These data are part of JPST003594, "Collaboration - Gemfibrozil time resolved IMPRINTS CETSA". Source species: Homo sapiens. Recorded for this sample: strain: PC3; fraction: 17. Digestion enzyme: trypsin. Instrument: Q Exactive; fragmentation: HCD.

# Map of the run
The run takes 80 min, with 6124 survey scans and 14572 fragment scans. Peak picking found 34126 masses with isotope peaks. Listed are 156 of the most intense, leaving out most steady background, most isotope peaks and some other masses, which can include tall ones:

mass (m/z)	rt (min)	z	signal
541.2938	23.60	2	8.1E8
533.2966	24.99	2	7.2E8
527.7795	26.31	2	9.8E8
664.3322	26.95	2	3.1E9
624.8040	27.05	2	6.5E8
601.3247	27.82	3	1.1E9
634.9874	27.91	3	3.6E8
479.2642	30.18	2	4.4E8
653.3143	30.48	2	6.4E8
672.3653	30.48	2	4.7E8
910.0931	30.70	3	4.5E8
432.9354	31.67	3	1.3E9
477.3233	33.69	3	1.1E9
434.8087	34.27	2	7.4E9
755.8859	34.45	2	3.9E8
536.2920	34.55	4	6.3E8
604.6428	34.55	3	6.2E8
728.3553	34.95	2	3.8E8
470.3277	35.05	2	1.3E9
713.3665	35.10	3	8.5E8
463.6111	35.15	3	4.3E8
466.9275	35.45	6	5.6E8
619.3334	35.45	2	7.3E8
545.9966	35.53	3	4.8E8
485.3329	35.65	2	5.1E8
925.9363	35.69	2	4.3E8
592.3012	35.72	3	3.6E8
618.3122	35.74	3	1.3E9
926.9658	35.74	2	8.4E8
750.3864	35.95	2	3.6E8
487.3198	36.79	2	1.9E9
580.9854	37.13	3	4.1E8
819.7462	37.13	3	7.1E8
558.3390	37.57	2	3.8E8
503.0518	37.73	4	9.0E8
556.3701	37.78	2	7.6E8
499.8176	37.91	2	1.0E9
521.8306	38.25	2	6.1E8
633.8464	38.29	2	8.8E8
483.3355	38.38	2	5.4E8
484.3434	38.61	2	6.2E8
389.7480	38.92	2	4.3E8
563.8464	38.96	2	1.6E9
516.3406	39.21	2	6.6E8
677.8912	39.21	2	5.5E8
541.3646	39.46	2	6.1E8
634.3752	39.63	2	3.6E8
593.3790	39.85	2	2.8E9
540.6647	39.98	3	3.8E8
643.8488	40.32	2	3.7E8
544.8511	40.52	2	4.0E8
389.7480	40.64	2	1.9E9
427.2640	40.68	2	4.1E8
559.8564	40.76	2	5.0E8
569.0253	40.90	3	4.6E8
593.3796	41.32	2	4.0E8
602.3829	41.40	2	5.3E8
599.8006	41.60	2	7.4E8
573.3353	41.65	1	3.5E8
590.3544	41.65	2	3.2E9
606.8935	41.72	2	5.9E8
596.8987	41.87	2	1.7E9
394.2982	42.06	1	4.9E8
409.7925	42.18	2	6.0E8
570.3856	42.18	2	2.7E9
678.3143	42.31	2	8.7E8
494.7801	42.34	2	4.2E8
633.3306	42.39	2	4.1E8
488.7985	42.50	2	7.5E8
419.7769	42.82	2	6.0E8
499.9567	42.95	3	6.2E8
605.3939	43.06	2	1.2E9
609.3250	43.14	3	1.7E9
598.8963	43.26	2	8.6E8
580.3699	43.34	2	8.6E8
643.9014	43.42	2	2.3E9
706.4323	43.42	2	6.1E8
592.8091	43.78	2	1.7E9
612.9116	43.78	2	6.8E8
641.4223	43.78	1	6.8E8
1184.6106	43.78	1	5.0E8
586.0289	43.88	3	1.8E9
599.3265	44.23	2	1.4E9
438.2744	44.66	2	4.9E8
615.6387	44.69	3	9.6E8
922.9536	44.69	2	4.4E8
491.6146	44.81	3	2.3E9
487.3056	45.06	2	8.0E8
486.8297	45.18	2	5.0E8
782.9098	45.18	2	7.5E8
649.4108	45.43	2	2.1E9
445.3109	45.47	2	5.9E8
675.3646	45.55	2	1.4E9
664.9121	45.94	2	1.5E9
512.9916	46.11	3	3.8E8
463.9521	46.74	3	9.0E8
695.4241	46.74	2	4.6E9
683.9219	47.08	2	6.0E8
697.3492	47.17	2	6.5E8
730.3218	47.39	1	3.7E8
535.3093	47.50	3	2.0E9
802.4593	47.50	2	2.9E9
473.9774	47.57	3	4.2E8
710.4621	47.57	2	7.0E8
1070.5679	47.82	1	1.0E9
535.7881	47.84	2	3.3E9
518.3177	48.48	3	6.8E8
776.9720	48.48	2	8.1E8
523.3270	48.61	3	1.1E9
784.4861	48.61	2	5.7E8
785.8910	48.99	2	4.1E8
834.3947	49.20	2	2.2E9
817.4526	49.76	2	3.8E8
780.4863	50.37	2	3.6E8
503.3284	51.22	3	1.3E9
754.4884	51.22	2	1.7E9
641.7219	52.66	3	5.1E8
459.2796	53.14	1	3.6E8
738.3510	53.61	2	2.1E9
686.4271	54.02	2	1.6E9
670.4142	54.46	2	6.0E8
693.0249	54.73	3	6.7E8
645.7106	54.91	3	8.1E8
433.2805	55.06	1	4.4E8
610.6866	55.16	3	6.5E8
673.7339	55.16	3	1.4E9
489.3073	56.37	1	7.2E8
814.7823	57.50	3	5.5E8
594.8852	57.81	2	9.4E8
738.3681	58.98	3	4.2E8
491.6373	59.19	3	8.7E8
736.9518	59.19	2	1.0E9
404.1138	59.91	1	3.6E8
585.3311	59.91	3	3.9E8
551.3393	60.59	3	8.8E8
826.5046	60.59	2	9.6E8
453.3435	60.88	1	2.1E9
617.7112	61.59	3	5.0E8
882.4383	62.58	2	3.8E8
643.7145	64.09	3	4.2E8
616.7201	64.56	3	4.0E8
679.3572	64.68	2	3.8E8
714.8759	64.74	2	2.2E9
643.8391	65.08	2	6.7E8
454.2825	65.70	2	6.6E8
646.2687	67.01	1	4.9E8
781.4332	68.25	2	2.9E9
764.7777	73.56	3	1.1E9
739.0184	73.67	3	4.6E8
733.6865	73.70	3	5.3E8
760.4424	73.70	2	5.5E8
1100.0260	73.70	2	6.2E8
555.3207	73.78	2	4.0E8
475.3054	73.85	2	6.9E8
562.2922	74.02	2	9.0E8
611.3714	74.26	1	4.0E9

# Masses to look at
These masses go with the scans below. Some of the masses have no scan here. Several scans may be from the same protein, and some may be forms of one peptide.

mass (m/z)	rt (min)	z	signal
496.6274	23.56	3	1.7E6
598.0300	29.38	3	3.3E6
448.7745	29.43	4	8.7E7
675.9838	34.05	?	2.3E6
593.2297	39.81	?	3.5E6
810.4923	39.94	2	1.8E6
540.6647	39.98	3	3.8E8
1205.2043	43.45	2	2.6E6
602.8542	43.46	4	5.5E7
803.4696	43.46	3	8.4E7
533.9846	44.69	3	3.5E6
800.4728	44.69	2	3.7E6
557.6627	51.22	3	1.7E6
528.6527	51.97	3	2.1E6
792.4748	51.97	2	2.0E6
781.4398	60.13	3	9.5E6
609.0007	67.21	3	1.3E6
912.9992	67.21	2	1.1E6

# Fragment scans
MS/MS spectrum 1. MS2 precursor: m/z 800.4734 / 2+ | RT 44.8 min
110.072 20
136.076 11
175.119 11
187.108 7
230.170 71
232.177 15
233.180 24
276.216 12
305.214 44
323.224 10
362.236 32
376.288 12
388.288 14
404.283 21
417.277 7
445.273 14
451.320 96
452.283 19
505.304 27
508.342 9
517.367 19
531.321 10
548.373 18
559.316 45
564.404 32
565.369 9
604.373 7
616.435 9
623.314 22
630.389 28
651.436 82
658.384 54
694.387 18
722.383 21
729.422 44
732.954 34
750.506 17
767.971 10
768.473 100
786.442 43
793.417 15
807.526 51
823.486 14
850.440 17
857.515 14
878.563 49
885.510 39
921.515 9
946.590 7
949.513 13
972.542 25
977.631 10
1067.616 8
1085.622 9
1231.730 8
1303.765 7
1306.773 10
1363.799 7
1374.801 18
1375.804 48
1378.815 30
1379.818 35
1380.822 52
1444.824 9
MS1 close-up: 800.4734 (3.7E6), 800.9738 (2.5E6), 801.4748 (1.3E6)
Peptide: [TMTpro]-GM[Oxidation]NVAGVSLK[TMTpro]
Probability: 0.99
Fragment ions: 768.47 prec-CH4SO^2; 451.32 y1; 651.44 y3; 658.38 b4-CH4SO; 807.53 y5; 878.56 y6; 559.32 b3-CH4SO; 729.42 b5-CH4SO; 305.21 intact tag; 786.44 b6-CH4SO; 885.51 b7-CH4SO; 362.24 b1; 564.40 y2; 972.54 b8-CH4SO; 623.31 b3; 722.38 b4; 694.39 a4; 850.44 b6; 750.51 y4; 793.42 b5; 445.27 b2-CH4SO; 949.51 b7; 977.63 y7; 921.52 a7; 1085.62 b9-CH4SO

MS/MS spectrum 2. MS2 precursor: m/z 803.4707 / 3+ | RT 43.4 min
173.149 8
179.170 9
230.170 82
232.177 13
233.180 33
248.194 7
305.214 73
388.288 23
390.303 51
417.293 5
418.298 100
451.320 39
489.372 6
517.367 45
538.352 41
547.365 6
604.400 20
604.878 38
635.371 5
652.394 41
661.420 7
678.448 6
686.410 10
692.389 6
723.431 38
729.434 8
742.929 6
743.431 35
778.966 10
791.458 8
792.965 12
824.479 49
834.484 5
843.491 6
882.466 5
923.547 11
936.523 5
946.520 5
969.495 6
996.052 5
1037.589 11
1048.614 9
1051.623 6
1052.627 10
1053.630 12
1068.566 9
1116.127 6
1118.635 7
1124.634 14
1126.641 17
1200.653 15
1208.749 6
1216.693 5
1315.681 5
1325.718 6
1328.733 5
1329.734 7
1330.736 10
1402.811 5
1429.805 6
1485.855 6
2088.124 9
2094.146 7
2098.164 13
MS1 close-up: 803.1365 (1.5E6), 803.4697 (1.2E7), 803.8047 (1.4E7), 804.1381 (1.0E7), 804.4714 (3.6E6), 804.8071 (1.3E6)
Peptide: [TMTpro]-IVSGK[TMTpro]DYNVTANSK[TMTpro]
Probability: 0.99
Fragment ions: 418.30 b1; 305.21 intact tag; 390.30 a1; 824.48 y5; 517.37 b2; 652.39 y3; 538.35 y2; 451.32 y1; 723.43 y4; 604.88 b6^2; 743.43 b8^2; 604.40 b3; 1200.65 y8; 792.97 b9^2; 923.55 y6; 1037.59 y7; 686.41 b7^2; 661.42 b4; 692.39 SGK[TMTpro]D internal; 1208.75 b6; 547.37 b5^2; 843.49 b10^2; 1485.86 b8; 489.37 a2; 1315.68 y9; 834.48 b10-H2O^2; 946.52 y12^2; 635.37 y3-NH3; 996.05 y13^2

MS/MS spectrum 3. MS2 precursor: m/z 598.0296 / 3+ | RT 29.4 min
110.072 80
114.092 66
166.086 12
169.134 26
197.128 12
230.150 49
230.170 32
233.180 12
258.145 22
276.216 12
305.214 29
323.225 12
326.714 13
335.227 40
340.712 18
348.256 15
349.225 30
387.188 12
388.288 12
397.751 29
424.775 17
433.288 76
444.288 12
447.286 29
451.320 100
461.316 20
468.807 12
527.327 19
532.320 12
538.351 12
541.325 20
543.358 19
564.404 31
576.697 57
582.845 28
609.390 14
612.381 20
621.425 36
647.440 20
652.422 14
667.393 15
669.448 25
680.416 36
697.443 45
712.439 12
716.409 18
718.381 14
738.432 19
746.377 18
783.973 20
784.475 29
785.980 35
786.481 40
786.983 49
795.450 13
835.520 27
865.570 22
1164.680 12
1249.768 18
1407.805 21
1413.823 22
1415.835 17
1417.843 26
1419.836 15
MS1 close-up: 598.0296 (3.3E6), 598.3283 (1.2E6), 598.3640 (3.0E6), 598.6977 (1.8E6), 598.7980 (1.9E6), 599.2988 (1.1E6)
Peptide: [TMTpro]-RVHPVSTM[Oxidation]IK[TMTpro]
Probability: 0.99
Fragment ions: 451.32 y1; 110.07 H immonium; 576.70 prec-CH4SO^3; 697.44 b3; 680.42 b3-NH3; 564.40 y2; 349.23 b3^2; 397.75 b4^2; 447.29 b5^2; 305.21 intact tag; 835.52 y5-CH4SO; 669.45 a3; 541.33 b7^2; 647.44 y3-CH4SO; 461.32 b1; 543.36 b2-NH3; 340.71 b3-NH3^2; 532.32 b7-H2O^2; 1164.68 b8-CH4SO

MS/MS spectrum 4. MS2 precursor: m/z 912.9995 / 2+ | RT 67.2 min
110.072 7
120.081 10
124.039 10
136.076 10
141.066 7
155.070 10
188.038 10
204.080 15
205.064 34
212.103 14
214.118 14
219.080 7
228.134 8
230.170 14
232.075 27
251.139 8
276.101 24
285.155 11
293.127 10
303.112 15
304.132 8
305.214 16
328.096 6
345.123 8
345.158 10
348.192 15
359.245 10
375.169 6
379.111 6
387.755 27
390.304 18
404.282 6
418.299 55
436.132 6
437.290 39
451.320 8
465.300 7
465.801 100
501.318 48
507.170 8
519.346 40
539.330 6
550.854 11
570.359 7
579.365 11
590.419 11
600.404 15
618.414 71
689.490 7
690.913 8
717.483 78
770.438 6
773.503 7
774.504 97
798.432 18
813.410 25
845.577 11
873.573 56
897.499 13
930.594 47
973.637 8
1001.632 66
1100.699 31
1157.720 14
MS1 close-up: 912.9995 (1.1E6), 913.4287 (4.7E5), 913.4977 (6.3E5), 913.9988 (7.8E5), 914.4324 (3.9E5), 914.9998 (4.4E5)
Peptide: [TMTpro]-ITVVGVGAVGM[Oxidation]AC[Carbamidomethyl]AIS
Probability: 0.99
Fragment ions: 774.50 b5; 717.48 b4; 618.41 b3; 1001.63 b8; 873.57 b6; 418.30 b1; 930.59 b7; 519.35 b2; 205.06 GM[Oxidation] internal; 1100.70 b9; 232.08 AC[Carbamidomethyl] internal; 276.10 GM[Oxidation]A internal; 390.30 a1; 305.21 intact tag; 600.40 b3-H2O; 303.11 AC[Carbamidomethyl]A internal; 204.08 AC[Carbamidomethyl]-CO internal; 214.12 GVG internal; 1157.72 b10; 845.58 a6; 590.42 a3; 285.16 GVGA internal; 345.16 C[Carbamidomethyl]AI internal; 304.13 VGM[Oxidation] internal; 228.13 VGA internal; 973.64 a8; 219.08 M[Oxidation]A internal; 689.49 a4; 379.11 M[Oxidation]AC[Carbamidomethyl] internal; 375.17 AVGM[Oxidation] internal; 436.13 GM[Oxidation]AC[Carbamidomethyl] internal

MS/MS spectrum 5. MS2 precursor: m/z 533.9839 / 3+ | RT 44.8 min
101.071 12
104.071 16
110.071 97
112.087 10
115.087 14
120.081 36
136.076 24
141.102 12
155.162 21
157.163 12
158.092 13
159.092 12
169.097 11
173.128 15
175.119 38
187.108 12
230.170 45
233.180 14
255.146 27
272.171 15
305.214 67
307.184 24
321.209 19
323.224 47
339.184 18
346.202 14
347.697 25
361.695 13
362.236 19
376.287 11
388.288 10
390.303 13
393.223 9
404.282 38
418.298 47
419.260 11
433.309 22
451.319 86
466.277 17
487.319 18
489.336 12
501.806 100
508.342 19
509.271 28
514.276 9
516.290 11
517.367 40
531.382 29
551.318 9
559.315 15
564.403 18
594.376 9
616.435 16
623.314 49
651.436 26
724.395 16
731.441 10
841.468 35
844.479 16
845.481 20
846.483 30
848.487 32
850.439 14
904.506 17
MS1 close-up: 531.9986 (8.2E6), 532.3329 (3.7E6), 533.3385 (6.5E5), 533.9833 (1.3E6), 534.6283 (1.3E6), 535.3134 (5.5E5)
The same neutral mass as scan 1, at another charge and at about the same time. The peaks in common include scan 1's b1, b3, b6, y1, y2 and y3.
Peptide: [TMTpro]-GM[Oxidation]NVAGVSLK[TMTpro]
Probability: 0.99
Fragment ions: 451.32 y1; 305.21 intact tag; 623.31 b3; 509.27 b2; 651.44 y3; 433.31 y1-H2O; 362.24 b1; 564.40 y2; 559.32 b3-CH4SO; 850.44 b6

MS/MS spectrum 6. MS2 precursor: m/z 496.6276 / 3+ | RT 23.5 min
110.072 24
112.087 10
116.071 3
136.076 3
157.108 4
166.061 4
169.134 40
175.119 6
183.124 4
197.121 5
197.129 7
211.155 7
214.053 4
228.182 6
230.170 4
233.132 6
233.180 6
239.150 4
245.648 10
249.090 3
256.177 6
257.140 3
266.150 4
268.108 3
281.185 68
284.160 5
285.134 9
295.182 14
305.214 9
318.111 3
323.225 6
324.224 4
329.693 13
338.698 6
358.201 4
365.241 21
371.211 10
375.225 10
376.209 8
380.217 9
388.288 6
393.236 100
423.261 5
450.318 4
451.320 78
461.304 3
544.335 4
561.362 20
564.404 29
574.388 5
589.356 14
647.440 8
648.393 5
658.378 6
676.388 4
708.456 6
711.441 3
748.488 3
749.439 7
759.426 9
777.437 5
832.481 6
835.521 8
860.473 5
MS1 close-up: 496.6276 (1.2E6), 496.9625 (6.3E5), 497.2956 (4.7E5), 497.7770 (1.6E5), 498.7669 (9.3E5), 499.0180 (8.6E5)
Against scan 3, this peptide measures about 304.21 Da lighter. The peaks in common include that scan's y1 and y2. Moved by the same mass, divided by the ion's charge: scan 3's b3 to 393.24, b3^2 to 197.12, b4^2 to 245.65, b5^2 to 295.18.
Peptide: RVHPVSTM[Oxidation]IK[TMTpro]
Probability: 0.99
Fragment ions: 393.24 b3; 451.32 y1; 169.13 PV-CO internal; 564.40 y2; 110.07 H immonium; 365.24 a3; 561.36 a5; 295.18 b5^2; 589.36 b5; 329.69 b6-H2O^2; 245.65 b4^2; 375.23 b3-H2O; 112.09 R-NH3 immonium; 380.22 b7-H2O^2; 759.43 b7-H2O; 305.21 intact tag; 376.21 b3-NH3; 647.44 y3-CH4SO; 835.52 y5-CH4SO; 749.44 a7; 197.13 PV internal; 256.18 b2; 228.18 a2; 658.38 b6-H2O; 338.70 b6^2; 284.16 PVS internal; 648.39 a6; 197.12 b3^2; 777.44 b7; 860.47 b8-CH4SO; 676.39 b6; 239.15 b2-NH3; 266.15 PVS-H2O internal; 748.49 y4-CH4SO; 711.44 y3; 249.09 TM[Oxidation] internal

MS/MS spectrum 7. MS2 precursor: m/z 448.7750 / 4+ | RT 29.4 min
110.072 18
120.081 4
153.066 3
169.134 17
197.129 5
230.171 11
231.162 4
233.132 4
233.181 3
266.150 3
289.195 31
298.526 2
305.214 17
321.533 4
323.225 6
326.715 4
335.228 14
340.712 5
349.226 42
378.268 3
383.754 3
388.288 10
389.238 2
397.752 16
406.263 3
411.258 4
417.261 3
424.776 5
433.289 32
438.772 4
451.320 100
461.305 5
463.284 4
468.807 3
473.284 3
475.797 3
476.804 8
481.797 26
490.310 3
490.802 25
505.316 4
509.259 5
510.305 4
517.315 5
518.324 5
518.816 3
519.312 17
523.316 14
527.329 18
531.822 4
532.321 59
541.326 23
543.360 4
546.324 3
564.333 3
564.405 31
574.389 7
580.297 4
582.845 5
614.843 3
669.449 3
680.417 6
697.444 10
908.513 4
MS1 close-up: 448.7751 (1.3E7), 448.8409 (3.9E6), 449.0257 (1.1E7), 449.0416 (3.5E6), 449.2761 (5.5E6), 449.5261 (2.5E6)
Same neutral mass as scan 3, in a different charge state and at about the same time. Shared peaks include scan 3's b3, b3^2, b4^2, b7^2, y1 and y2.
Peptide: [TMTpro]-RVHPVSTM[Oxidation]IK[TMTpro]
Probability: 0.99
Fragment ions: 451.32 y1; 532.32 b7-H2O^2; 349.23 b3^2; 564.41 y2; 481.80 b6-H2O^2; 490.80 b6^2; 541.33 b7^2; 110.07 H immonium; 305.21 intact tag; 169.13 PV-CO internal; 397.75 b4^2; 697.44 b3; 680.42 b3-NH3; 197.13 PV internal; 340.71 b3-NH3^2; 543.36 b2-NH3; 438.77 b5-NH3^2; 231.16 b1^2; 614.84 b8^2; 669.45 a3; 298.53 b5^3; 389.24 b4-NH3^2

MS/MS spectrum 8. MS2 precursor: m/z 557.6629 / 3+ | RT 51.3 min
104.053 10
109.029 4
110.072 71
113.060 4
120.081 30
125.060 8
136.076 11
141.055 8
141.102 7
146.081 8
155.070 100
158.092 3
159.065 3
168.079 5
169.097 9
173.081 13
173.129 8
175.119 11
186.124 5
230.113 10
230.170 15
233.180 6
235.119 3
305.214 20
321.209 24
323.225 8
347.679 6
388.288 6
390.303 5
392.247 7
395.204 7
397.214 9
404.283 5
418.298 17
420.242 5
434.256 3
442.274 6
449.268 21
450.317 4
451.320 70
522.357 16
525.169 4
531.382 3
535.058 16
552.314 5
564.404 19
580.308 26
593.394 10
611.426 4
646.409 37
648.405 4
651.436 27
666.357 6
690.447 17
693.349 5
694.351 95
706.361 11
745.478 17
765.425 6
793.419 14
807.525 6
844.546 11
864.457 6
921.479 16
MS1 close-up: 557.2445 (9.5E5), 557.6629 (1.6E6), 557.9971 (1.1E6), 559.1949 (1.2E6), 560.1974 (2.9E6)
Against scan 1, the neutral mass is about 71.03 Da heavier. Recurring here: that scan's y1, y2, y3 and y5. Moved by the same mass: scan 1's b3 to 694.35 (b4 here), b4 to 793.42 (b5 here), b5 to 864.46 (b6 here), b6 to 921.48 (b7 here).
Peptide: [TMTpro]-SGMNVAGVSLK[TMTpro]
Probability: 0.99
Fragment ions: 694.35 b4; 451.32 y1; 651.44 y3; 580.31 b3; 449.27 b2; 305.21 intact tag; 564.40 y2; 921.48 b7; 793.42 b5; 104.05 M immonium; 392.25 b1; 864.46 b6; 807.53 y5; 666.36 a4; 765.43 a5; 552.31 a3

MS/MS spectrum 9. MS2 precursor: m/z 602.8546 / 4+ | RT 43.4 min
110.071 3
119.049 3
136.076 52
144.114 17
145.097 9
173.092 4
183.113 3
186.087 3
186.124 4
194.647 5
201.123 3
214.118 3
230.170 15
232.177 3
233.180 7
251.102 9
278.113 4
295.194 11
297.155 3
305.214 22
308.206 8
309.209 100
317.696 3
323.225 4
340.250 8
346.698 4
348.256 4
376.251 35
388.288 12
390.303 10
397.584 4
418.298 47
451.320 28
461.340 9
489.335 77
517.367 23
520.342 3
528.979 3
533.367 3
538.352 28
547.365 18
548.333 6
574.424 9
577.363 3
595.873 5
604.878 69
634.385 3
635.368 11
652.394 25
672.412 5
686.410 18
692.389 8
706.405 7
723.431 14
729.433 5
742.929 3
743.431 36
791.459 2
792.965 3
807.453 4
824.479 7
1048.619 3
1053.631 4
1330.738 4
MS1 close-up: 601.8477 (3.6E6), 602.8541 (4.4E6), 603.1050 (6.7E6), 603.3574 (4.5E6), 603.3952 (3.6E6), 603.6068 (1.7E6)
Same neutral mass as scan 2, in a different charge state and at about the same time. The peaks in common include that scan's b7^2, b8^2, b9^2, y1, y2, y3, y4 and y5.
Peptide: [TMTpro]-IVSGK[TMTpro]DYNVTANSK[TMTpro]
Probability: 0.99
Fragment ions: 604.88 b6^2; 136.08 Y immonium; 418.30 b1; 743.43 b8^2; 451.32 y1; 538.35 y2; 652.39 y3; 517.37 b2; 305.21 intact tag; 547.37 b5^2; 686.41 b7^2; 723.43 y4; 635.37 y3-NH3; 390.30 a1; 145.10 TA-CO internal; 692.39 SGK[TMTpro]D internal; 824.48 y5; 706.41 y4-NH3; 548.33 K[TMTpro]D internal; 595.87 b6-H2O^2; 807.45 y5-NH3; 278.11 YN internal; 173.09 TA internal; 186.12 NV-CO internal; 520.34 y2-H2O; 577.36 SGK[TMTpro] internal; 186.09 AN internal; 183.11 VT-H2O internal; 317.70 y3-H2O^2; 214.12 NV internal; 634.39 y3-H2O; 201.12 VT internal; 792.97 b9^2

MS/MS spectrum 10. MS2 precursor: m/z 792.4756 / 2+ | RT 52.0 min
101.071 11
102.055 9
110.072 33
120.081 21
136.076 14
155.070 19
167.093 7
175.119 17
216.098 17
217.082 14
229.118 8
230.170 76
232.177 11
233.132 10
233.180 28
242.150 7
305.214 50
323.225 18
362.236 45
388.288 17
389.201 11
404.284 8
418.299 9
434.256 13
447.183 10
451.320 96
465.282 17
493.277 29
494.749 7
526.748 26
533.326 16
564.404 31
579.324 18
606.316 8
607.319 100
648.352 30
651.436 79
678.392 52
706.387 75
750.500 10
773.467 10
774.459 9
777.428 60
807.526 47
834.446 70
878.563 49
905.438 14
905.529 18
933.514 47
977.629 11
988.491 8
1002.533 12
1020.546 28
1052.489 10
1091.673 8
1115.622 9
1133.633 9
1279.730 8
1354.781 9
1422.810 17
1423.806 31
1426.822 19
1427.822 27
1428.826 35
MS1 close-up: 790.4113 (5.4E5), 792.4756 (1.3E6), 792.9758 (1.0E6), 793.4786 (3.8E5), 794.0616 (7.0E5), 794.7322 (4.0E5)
Against scan 5, the neutral mass is about 15.99 Da lighter. Recurring here: scan 5's b1, y1, y2 and y3. Moved by the same mass: that scan's b2 to 493.28, b3 to 607.32, b6 to 834.45.
Peptide: [TMTpro]-GMNVAGVSLK[TMTpro]
Probability: 0.99
Fragment ions: 607.32 b3; 451.32 y1; 651.44 y3; 706.39 b4; 834.45 b6; 777.43 b5; 678.39 a4; 305.21 intact tag; 878.56 y6; 933.51 b7; 807.53 y5; 362.24 b1; 564.40 y2; 493.28 b2; 1020.55 b8; 579.32 a3; 465.28 a2; 1002.53 b8-H2O; 977.63 y7; 750.50 y4; 1115.62 b9-H2O; 1133.63 b9; 1091.67 y8

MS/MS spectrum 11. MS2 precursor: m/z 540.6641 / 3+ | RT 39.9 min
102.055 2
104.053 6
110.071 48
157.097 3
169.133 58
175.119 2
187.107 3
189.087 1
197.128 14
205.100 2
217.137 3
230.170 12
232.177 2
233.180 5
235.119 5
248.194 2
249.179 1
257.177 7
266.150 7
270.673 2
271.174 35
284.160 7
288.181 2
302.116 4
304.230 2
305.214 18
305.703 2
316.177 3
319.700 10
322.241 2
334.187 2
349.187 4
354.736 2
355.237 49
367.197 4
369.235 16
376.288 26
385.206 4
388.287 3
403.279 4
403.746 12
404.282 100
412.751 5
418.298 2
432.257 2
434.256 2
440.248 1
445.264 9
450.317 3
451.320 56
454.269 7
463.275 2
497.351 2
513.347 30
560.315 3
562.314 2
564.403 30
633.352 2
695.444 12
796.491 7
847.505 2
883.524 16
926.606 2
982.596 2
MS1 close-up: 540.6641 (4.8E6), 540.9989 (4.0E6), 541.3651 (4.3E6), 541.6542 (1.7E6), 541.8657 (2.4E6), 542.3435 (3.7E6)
Peptide: [TMTpro]-VHPVSTMIK[TMTpro]
Probability: 0.99
Fragment ions: 404.28 b1; 169.13 PV-CO internal; 451.32 y1; 110.07 H immonium; 271.17 b2^2; 513.35 a2; 564.40 y2; 376.29 a1; 305.21 intact tag; 369.24 b4^2; 883.52 y5; 197.13 PV internal; 403.75 b5-H2O^2; 695.44 y3; 319.70 b3^2; 284.16 PVS internal; 454.27 b6-H2O^2; 796.49 y4; 266.15 PVS-H2O internal; 104.05 M immonium; 412.75 b5^2; 235.12 HP internal; 385.21 PVST internal; 187.11 VS internal; 982.60 y6; 463.28 b6^2; 334.19 HPV internal; 189.09 ST internal

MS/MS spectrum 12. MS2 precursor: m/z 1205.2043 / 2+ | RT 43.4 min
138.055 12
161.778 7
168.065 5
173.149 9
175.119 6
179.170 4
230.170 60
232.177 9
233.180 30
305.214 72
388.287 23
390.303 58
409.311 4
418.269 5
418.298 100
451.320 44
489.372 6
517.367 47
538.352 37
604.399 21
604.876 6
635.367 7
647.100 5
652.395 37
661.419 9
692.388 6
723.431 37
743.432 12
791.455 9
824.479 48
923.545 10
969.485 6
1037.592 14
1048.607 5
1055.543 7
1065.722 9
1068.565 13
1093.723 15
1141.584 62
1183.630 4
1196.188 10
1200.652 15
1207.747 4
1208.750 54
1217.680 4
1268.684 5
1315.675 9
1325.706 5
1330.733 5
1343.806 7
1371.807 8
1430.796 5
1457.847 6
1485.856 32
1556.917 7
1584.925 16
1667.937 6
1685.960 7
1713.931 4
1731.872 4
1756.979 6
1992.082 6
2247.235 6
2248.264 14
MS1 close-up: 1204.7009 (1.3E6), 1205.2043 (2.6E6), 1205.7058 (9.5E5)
Peptide: [TMTpro]-IVSGK[TMTpro]DYNVTANSK[TMTpro] with an M+1 precursor
Probability: 0.99
Fragment ions: 418.30 b1; 305.21 intact tag; 390.30 a1; 1208.75 b6; 824.48 y5; 517.37 b2; 451.32 y1; 538.35 y2; 652.40 y3; 723.43 y4; 1485.86 b8; 604.40 b3; 1584.93 b9; 1200.65 y8; 1093.72 b5; 1037.59 y7; 743.43 b8^2; 1196.19 prec-NH3^2; 923.55 y6; 1315.68 y9; 1065.72 a5; 661.42 b4; 1371.81 b7; 1685.96 b10; 635.37 y3-NH3; 489.37 a2; 692.39 SGK[TMTpro]D internal; 1183.63 y8-NH3

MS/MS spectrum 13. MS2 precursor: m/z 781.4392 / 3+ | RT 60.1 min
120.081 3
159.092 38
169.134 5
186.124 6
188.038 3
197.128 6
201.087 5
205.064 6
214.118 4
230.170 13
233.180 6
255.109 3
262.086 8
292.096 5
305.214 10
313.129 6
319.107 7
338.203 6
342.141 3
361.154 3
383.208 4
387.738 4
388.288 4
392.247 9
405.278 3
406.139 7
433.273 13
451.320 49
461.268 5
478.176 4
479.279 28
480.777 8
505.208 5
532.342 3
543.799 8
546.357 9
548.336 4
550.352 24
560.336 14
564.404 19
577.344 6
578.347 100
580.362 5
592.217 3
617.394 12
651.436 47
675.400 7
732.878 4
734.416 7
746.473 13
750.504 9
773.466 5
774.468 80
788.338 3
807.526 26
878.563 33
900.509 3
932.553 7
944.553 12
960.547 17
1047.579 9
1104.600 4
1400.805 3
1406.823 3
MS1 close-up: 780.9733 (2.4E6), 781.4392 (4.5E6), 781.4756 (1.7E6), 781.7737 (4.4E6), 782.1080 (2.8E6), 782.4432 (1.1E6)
Against scan 1, the neutral mass is about 742.36 Da heavier. Shared peaks include that scan's y1, y2, y3, y4, y5 and y6. Moved by the same mass: scan 1's b1 to 1104.60 (b8 here).
Peptide: [TMTpro]-SSVPVWSGM[Oxidation]NVAGVSLK[TMTpro]
Probability: 0.99
Fragment ions: 578.35 b3; 774.47 b5; 451.32 y1; 651.44 y3; 159.09 W immonium; 878.56 y6; 479.28 b2; 807.53 y5; 550.35 a3; 564.40 y2; 960.55 b6; 560.34 b3-H2O; 746.47 a5; 305.21 intact tag; 392.25 b1; 1047.58 b7; 750.50 y4; 262.09 M[Oxidation]N internal; 675.40 b4; 319.11 GM[Oxidation]N internal; 932.55 a6; 406.14 SGM[Oxidation]N internal; 205.06 GM[Oxidation] internal; 186.12 NV-CO internal; 197.13 VP internal; 292.10 SGM[Oxidation] internal; 461.27 b2-H2O; 169.13 VP-CO internal; 383.21 PVW internal; 1104.60 b8; 478.18 WSGM[Oxidation] internal; 214.12 NV internal; 361.15 M[Oxidation]NV internal

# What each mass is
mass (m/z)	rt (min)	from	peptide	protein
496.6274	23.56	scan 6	RVHPVSTM[Oxidation]IK[TMTpro]	LDHA
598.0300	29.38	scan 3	[TMTpro]-RVHPVSTM[Oxidation]IK[TMTpro]	LDHA
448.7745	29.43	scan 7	[TMTpro]-RVHPVSTM[Oxidation]IK[TMTpro]	LDHA
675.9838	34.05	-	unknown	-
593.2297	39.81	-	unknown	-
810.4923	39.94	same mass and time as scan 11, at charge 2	[TMTpro]-VHPVSTMIK[TMTpro]	LDHA
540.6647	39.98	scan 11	[TMTpro]-VHPVSTMIK[TMTpro]	LDHA
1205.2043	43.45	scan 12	[TMTpro]-IVSGK[TMTpro]DYNVTANSK[TMTpro] with an M+1 precursor	LDHA
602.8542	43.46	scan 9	[TMTpro]-IVSGK[TMTpro]DYNVTANSK[TMTpro]	LDHA
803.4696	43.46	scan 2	[TMTpro]-IVSGK[TMTpro]DYNVTANSK[TMTpro]	LDHA
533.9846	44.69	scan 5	[TMTpro]-GM[Oxidation]NVAGVSLK[TMTpro]	LDHA
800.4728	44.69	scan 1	[TMTpro]-GM[Oxidation]NVAGVSLK[TMTpro]	LDHA
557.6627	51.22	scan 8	[TMTpro]-SGMNVAGVSLK[TMTpro]	LDHA
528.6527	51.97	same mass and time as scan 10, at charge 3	[TMTpro]-GMNVAGVSLK[TMTpro]	LDHA
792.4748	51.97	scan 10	[TMTpro]-GMNVAGVSLK[TMTpro]	LDHA
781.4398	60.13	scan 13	[TMTpro]-SSVPVWSGM[Oxidation]NVAGVSLK[TMTpro]	LDHA
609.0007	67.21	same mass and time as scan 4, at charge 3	[TMTpro]-ITVVGVGAVGM[Oxidation]AC[Carbamidomethyl]AIS	LDHA
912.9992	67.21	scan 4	[TMTpro]-ITVVGVGAVGM[Oxidation]AC[Carbamidomethyl]AIS	LDHA

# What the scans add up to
- Scans 1, 2, 3, 4, 5, 6, 7, 8, 9, 10, 11, 12 and 13: 7 peptides of L-lactate dehydrogenase A chain (LDHA, P00338). These scans cover residues 23-38, 77-90, 196-212 and 269-278 of its 332 residues.